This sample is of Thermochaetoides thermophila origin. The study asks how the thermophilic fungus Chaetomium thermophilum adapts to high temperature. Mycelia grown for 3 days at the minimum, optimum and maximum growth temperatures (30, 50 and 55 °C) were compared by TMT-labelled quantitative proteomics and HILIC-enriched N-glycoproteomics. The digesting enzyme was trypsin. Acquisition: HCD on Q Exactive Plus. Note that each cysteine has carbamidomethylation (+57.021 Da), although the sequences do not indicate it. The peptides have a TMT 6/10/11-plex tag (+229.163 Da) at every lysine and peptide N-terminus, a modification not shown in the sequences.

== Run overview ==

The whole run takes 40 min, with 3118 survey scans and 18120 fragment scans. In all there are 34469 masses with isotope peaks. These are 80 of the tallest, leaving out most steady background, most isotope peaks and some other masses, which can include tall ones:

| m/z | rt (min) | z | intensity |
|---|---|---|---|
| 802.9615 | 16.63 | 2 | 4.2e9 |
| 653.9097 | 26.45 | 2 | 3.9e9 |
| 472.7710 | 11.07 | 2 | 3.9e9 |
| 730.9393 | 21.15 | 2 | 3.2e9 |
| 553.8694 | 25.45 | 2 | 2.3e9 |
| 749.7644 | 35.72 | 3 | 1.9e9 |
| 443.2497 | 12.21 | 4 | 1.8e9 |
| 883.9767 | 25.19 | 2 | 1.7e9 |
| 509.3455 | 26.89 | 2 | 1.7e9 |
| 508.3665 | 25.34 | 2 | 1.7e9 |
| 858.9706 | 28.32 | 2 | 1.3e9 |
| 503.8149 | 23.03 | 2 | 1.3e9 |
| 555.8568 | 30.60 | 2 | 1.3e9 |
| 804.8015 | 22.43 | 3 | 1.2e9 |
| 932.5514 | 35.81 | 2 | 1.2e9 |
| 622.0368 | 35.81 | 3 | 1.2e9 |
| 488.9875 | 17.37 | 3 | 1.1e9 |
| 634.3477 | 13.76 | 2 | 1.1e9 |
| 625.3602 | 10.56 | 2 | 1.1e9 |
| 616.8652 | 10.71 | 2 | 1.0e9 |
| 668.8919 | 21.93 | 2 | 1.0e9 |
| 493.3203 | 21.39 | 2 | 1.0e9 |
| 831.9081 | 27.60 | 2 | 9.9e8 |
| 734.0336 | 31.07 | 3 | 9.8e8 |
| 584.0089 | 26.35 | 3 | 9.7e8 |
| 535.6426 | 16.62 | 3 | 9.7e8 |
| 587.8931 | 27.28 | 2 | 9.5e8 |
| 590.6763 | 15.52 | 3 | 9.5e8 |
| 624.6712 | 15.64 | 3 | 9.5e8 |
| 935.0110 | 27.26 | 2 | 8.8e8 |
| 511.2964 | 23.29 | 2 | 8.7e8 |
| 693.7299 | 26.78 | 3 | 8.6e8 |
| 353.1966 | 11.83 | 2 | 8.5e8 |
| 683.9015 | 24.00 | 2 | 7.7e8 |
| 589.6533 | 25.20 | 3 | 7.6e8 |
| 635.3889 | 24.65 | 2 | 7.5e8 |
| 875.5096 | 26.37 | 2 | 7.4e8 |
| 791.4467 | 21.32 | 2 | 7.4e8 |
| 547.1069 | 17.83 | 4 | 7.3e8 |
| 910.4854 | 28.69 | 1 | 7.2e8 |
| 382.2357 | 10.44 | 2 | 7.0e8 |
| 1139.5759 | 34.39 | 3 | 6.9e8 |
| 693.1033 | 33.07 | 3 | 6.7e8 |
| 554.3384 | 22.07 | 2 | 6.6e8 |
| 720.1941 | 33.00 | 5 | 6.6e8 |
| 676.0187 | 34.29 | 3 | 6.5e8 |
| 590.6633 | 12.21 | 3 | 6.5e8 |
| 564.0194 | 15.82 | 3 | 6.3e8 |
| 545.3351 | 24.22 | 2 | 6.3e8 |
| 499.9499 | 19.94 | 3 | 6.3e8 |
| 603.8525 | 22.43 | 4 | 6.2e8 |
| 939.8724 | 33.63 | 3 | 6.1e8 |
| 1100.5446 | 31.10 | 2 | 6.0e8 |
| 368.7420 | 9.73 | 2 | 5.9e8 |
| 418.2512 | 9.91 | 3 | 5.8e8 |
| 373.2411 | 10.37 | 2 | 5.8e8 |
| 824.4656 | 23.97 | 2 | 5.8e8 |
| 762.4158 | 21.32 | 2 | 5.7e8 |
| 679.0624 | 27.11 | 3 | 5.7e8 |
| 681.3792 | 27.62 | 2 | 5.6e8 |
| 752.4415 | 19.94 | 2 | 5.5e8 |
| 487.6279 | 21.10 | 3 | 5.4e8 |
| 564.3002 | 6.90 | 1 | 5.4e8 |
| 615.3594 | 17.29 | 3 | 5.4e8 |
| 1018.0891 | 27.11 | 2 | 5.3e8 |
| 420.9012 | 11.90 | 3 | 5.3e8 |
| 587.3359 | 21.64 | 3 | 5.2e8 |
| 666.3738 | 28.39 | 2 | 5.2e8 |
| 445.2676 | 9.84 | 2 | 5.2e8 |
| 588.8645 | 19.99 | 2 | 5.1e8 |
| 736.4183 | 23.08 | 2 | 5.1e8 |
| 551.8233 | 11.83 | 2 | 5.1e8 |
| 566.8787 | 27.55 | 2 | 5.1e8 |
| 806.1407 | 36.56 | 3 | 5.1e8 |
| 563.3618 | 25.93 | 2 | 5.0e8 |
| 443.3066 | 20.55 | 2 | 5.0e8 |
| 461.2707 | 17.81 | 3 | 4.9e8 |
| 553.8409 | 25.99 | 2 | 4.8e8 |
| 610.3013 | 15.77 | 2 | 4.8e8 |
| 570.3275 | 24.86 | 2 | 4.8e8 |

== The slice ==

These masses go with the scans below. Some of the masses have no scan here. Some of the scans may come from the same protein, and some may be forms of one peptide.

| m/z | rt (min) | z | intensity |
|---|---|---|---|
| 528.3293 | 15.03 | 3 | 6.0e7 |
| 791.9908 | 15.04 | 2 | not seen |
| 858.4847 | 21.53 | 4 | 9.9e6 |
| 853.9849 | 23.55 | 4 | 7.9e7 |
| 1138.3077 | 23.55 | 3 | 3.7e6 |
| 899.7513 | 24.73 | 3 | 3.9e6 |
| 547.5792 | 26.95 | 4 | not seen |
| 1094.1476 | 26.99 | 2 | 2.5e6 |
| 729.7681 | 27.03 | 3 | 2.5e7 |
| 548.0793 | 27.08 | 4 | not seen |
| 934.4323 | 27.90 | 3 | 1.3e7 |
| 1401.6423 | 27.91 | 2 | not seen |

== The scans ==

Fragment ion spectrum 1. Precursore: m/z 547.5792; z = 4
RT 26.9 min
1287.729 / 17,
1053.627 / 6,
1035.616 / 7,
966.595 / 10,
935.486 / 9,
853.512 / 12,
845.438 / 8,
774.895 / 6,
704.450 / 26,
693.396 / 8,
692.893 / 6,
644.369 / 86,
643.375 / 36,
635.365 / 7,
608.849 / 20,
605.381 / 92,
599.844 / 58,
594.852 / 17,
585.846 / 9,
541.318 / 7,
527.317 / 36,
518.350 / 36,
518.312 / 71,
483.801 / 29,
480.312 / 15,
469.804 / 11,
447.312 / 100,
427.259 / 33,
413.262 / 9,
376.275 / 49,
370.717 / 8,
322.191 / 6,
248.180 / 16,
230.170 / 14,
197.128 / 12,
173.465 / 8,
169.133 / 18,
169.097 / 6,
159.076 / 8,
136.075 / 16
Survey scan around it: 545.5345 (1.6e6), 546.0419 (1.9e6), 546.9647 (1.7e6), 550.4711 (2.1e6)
Top hit: IHYPLISYAPVVSAAK (firm)
Peak labels: Imm-Y = 136.075; int. SA = 159.076; int. AP = 169.097; int. PV-CO = 169.133; int. PV = 197.128; tag ion = 230.170; b3++ = 322.191; b4++ = 370.717; y1 = 376.275; b5++ = 427.259; y2 = 447.312; b2 = 480.312; b6++ = 483.801; b7-H2O++ = 518.312; y3 = 518.350; b7++ = 527.317; b8-H2O++ = 599.844; y4 = 605.381; b8++ = 608.849; b9-H2O++ = 635.365; b3 = 643.375; b9++ = 644.369; b10++ = 692.893; b10++ isotope = 693.396; y5 = 704.450; b5 = 853.512; b6 = 966.595; b7-H2O = 1035.616; b7 = 1053.627; b9 = 1287.729

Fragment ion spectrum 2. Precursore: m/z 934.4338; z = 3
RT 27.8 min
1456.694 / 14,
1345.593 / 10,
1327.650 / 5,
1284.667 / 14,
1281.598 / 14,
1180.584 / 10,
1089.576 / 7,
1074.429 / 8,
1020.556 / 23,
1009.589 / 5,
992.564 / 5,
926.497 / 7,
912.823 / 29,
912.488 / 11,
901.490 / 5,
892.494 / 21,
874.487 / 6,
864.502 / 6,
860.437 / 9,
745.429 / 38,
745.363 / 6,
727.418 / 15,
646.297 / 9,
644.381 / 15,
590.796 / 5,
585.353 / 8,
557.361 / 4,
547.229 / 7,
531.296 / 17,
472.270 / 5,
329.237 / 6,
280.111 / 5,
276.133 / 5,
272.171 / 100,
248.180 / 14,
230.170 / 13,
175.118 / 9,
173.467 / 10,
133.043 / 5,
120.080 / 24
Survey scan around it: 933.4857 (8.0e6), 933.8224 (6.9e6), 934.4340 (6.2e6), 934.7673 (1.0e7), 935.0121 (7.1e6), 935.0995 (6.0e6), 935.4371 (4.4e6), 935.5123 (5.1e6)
Top hit: VSDLTFQCFEPNNQM(ox)VVCDPR (firm)
Peak labels: Imm-F = 120.080; Imm-C(cam) = 133.043; y1 = 175.118; tag ion = 230.170; y2 = 272.171; int. FQ = 276.133; b1 = 329.237; b3 = 531.296; y4 = 547.229; b4 = 644.381; y5 = 646.297; b5-H2O = 727.418; y6 = 745.363; b5 = 745.429; a6 = 864.502; b6-H2O = 874.487; b6 = 892.494; a7 = 992.564; b7 = 1020.556; b8 = 1180.584; y11-CH4SO = 1281.598; b9 = 1327.650; y11 = 1345.593; b10 = 1456.694
Looks chimeric with: QNLPVIDQSNLWGR (2+, m/z 935.01): b2 = 472.270; b3 = 585.353; y7 = 860.437; b7 = 1009.589; y11 = 1284.667

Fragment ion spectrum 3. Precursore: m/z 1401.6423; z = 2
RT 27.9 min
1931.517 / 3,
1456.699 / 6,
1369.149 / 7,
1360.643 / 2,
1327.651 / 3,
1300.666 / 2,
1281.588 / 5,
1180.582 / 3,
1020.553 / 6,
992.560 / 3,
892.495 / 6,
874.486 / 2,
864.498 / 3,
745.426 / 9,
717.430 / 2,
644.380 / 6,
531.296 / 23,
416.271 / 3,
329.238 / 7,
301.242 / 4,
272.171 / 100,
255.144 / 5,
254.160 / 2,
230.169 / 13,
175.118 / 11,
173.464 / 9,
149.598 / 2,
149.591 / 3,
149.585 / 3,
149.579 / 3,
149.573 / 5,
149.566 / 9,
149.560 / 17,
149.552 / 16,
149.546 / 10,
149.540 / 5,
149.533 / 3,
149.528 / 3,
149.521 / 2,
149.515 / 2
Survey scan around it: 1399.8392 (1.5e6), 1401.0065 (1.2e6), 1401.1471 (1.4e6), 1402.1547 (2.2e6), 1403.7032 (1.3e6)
Top hit: VSDLTFQCFEPNNQM(ox)VVCDPR as its M+1 isotope (tentative); alternatively VSDLTFQCFEPN(deam)NQM(ox)VVCDPR (speculative); alternatively VSDLTFQCFEPNN(deam)QM(ox)VVCDPR (speculative); alternatively VSDLTFQCFEPNNQ(deam)M(ox)VVCDPR (speculative)
Peak labels for the leading candidate: y1 = 175.118; tag ion = 230.169; y2-H2O = 254.160; y2-NH3 = 255.144; y2 = 272.171; a1 = 301.242; b1 = 329.238; b2 = 416.271; b3 = 531.296; b4 = 644.380; a5 = 717.430; b5 = 745.426; a6 = 864.498; b6-H2O = 874.486; b6 = 892.495; a7 = 992.560; b7 = 1020.553; b8 = 1180.582; b9 = 1327.651; prec-CH4SO++ = 1369.149; b10 = 1456.699

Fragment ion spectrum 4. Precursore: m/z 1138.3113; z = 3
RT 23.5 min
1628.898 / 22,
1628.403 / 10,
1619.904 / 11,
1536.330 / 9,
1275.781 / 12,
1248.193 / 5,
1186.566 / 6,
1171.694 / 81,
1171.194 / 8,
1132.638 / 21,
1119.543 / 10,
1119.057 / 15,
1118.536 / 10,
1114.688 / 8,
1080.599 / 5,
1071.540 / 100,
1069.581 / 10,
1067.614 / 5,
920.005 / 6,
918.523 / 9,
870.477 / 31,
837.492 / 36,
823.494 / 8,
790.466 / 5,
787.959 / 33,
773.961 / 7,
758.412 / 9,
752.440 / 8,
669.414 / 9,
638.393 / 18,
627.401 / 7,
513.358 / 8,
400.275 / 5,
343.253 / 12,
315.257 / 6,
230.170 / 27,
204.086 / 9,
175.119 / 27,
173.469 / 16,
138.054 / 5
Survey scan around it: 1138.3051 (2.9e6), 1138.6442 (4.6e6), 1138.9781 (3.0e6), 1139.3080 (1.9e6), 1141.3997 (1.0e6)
Top hit: IGINYQKPMAVPVKDPSEGGLAAVDR (firm)
Peak labels: y1 = 175.119; tag ion = 230.170; a1 = 315.257; b1 = 343.253; b2 = 400.275; b3 = 513.358; b4 = 627.401; b7++ = 638.393; int. PVKD = 669.414; b9++ = 752.440; y8 = 758.412; b10++ = 787.959; b5 = 790.466; b11++ = 837.492; y15++ = 870.477; b6 = 918.523; y16++ = 920.005; y19++ = 1069.581; y11 = 1071.540; prec-NH3+++ = 1132.638; b15++ = 1171.694; y12 = 1186.566; y20++ = 1248.193; b7 = 1275.781; b25++ = 1619.904

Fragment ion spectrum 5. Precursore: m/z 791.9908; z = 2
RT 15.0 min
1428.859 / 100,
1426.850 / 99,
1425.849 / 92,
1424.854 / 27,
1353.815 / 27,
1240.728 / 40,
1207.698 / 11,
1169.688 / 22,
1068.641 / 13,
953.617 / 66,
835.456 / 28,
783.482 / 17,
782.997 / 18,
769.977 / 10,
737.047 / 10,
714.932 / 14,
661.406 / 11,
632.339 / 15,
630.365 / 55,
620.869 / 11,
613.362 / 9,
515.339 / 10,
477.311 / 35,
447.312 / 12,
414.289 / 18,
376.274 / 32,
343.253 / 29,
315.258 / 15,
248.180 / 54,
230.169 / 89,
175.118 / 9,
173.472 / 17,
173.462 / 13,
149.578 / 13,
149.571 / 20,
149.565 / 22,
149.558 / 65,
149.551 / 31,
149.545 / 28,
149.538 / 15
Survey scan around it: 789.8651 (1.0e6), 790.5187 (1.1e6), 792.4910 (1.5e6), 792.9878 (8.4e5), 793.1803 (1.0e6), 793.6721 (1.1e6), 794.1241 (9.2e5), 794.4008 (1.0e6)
Top hit: LATDYGKK (firm)
Peak labels: tag ion = 230.169; a1 = 315.258; b1 = 343.253; y1 = 376.274; b2 = 414.289; y4++ = 477.311; b3 = 515.339; y7++ = 620.869; b4 = 630.365; prec-NH3++ = 783.482; y4 = 953.617; y5 = 1068.641; y6 = 1169.688; b7 = 1207.698; y7 = 1240.728

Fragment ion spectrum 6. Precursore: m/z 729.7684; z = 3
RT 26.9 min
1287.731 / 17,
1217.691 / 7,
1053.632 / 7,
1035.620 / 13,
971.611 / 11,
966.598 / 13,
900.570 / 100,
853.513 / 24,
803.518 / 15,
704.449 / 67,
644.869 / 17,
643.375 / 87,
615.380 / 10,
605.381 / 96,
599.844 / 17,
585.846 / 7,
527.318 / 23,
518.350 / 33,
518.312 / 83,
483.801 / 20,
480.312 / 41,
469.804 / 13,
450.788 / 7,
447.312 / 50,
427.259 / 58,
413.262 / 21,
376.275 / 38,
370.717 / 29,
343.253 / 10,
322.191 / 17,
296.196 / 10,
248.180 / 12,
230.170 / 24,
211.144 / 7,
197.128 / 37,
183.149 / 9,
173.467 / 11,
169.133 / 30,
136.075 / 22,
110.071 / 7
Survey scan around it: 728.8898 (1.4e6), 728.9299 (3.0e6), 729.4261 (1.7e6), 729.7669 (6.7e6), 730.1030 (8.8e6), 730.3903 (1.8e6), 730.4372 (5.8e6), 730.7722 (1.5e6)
Same neutral mass as scan 1, at another charge and at about the same time. Shared peaks include scan 1's b7, b7++, b9, y1, y2, y3, y4 and y5.
Top hit: IHYPLISYAPVVSAAK (firm)
Peak labels: Imm-H = 110.071; Imm-Y = 136.075; int. PV-CO = 169.133; int. PL-CO = 183.149; int. PV = 197.128; int. PL = 211.144; tag ion = 230.170; int. PVV = 296.196; b3++ = 322.191; b1 = 343.253; b4++ = 370.717; y1 = 376.275; b5++ = 427.259; y2 = 447.312; y7++ = 450.788; b2 = 480.312; b6++ = 483.801; b7-H2O++ = 518.312; y3 = 518.350; b7++ = 527.318; b8-H2O++ = 599.844; y4 = 605.381; a3 = 615.380; b3 = 643.375; y5 = 704.449; y6 = 803.518; b5 = 853.513; y7 = 900.570; b6 = 966.598; y8 = 971.611; b7-H2O = 1035.620; b7 = 1053.632; b9 = 1287.731

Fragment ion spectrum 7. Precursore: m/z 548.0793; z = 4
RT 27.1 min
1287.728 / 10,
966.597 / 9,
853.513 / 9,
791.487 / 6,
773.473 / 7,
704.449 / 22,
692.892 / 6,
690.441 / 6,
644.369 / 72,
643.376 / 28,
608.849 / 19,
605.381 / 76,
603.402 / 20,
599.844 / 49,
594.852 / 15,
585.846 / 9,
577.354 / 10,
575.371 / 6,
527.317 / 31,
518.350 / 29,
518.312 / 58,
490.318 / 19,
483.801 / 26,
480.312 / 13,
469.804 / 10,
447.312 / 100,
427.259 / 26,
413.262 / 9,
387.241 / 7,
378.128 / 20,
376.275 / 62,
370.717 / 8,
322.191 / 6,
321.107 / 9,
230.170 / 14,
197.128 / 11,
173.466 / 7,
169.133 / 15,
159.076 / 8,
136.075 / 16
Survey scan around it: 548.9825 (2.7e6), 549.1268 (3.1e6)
Top hit: IHYPLISYAPVVSAAK as its M+2 isotope (firm)
Peak labels: Imm-Y = 136.075; int. SA = 159.076; int. PV-CO = 169.133; int. PV = 197.128; tag ion = 230.170; b3++ = 322.191; b4++ = 370.717; y1 = 376.275; b5++ = 427.259; y2 = 447.312; b2 = 480.312; b6++ = 483.801; b7-H2O++ = 518.312; y3 = 518.350; b7++ = 527.317; b8-H2O++ = 599.844; y4 = 605.381; b8++ = 608.849; b3 = 643.376; b9++ = 644.369; b10++ = 692.892; y5 = 704.449; b5 = 853.513; b6 = 966.597; b9 = 1287.728

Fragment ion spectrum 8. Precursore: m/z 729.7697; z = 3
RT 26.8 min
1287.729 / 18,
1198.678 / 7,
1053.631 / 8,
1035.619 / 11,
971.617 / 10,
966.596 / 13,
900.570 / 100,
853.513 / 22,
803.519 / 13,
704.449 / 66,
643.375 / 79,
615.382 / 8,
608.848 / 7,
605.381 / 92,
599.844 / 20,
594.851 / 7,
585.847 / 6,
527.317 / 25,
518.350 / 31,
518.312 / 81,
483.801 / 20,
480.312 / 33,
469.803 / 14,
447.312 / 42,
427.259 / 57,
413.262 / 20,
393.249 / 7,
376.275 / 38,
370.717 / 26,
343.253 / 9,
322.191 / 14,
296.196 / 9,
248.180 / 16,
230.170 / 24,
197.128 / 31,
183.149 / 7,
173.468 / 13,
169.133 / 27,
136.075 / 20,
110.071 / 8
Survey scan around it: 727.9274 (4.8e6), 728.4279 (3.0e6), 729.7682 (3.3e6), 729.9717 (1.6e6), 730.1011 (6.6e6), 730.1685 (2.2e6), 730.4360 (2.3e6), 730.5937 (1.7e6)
The same neutral mass as scan 1, in a different charge state and at about the same time. The peaks in common include that scan's b7++, b8++, b9, y1, y2, y3, y4 and y5.
Top hit: IHYPLISYAPVVSAAK (firm)
Peak labels: Imm-H = 110.071; Imm-Y = 136.075; int. PV-CO = 169.133; int. PV = 197.128; tag ion = 230.170; int. PVV = 296.196; b3++ = 322.191; b1 = 343.253; b4++ = 370.717; y1 = 376.275; b5++ = 427.259; y2 = 447.312; b2 = 480.312; b6++ = 483.801; b7-H2O++ = 518.312; y3 = 518.350; b7++ = 527.317; b8-H2O++ = 599.844; y4 = 605.381; b8++ = 608.848; a3 = 615.382; b3 = 643.375; y5 = 704.449; y6 = 803.519; b5 = 853.513; y7 = 900.570; b6 = 966.596; b7-H2O = 1035.619; b7 = 1053.631; b8-H2O = 1198.678; b9 = 1287.729

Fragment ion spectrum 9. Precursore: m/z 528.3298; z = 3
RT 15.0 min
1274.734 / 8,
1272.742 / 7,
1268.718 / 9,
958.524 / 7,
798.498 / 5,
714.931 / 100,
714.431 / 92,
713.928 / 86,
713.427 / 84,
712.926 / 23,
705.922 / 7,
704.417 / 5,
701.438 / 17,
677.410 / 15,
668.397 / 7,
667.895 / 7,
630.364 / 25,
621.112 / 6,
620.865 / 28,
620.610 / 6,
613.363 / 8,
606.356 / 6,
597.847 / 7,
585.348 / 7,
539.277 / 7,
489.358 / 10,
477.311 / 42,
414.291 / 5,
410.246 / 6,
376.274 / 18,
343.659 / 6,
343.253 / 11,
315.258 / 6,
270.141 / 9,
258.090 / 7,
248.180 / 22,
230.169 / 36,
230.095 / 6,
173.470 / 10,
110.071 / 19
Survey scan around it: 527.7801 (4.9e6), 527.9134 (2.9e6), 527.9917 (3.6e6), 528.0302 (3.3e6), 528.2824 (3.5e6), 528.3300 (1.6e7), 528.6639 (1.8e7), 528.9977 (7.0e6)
The same neutral mass as scan 5, in a different charge state and at about the same time. Shared peaks include scan 5's b1, b2, b4, y1, y4++ and y7++.
Top hit: LATDYGKK (firm)
Peak labels: tag ion = 230.169; a1 = 315.258; b1 = 343.253; y1 = 376.274; b2 = 414.291; y4++ = 477.311; y6++ = 585.348; y7++ = 620.865; b4 = 630.364

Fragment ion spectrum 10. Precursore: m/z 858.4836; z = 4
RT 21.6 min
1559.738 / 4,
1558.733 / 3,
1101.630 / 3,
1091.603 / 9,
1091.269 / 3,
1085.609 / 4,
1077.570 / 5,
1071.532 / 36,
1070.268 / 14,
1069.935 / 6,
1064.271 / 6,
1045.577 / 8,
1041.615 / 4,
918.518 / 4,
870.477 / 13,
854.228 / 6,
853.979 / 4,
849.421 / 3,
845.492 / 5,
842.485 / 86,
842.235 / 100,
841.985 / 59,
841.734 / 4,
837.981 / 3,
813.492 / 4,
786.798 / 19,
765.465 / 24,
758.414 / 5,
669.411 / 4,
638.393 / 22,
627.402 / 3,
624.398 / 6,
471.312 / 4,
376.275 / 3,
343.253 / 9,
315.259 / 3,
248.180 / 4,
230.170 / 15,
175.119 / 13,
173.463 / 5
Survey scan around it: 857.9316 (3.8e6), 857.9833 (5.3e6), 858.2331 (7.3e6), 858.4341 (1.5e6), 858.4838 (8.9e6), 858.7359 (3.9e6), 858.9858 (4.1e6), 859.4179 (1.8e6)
Top hit: IGINYQKPM(ox)AVPVKDPSEGGLAAVDR as its M+2 isotope (good)
Peak labels: y1 = 175.119; tag ion = 230.170; a1 = 315.259; b1 = 343.253; b4 = 627.402; b7++ = 638.393; int. PVKD = 669.411; y8 = 758.414; b15+++ = 786.798; prec-CH4SO++++ = 841.985; prec-CH4SO++++ isotope = 842.235; prec-CH4SO++++ 2nd isotope = 842.485; b11++ = 845.492; y15++ = 870.477; b6 = 918.518; y19-CH4SO++ = 1045.577; y11 = 1071.532; y19++ = 1077.570; b25+++ = 1085.609

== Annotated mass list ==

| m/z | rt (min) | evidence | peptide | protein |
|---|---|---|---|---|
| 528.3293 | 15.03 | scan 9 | LATDYGKK | Tubulin alpha chain (G0SHT4) |
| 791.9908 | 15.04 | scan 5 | LATDYGKK | Tubulin alpha chain (G0SHT4) |
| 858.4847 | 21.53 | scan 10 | IGINYQKPM(ox)AVPVKDPSEGGLAAVDR as its M+2 isotope | Tubulin alpha chain (G0SHT4) |
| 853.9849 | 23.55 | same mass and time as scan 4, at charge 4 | IGINYQKPMAVPVKDPSEGGLAAVDR | Tubulin alpha chain (G0SHT4) |
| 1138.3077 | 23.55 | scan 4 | IGINYQKPMAVPVKDPSEGGLAAVDR | Tubulin alpha chain (G0SHT4) |
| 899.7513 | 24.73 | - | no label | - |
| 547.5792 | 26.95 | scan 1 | IHYPLISYAPVVSAAK | Tubulin alpha chain (G0SHT4) |
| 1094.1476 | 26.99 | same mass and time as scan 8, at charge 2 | IHYPLISYAPVVSAAK | Tubulin alpha chain (G0SHT4) |
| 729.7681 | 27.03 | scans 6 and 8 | IHYPLISYAPVVSAAK | Tubulin alpha chain (G0SHT4) |
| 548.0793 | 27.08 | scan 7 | IHYPLISYAPVVSAAK as its M+2 isotope | Tubulin alpha chain (G0SHT4) |
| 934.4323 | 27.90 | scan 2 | VSDLTFQCFEPNNQM(ox)VVCDPR | Tubulin alpha chain (G0SHT4) |
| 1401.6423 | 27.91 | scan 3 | VSDLTFQCFEPNNQM(ox)VVCDPR as its M+1 isotope (uncertain) | Tubulin alpha chain (G0SHT4) |

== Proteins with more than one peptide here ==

- Scans 1, 2, 3, 4, 5, 6, 7, 8, 9 and 10: 4 peptides of Tubulin alpha chain (CTHT_0073290, G0SHT4, Chaetomium thermophilum). These scans cover residues 158-165, 266-281, 289-309 and 354-379 of its 454 residues.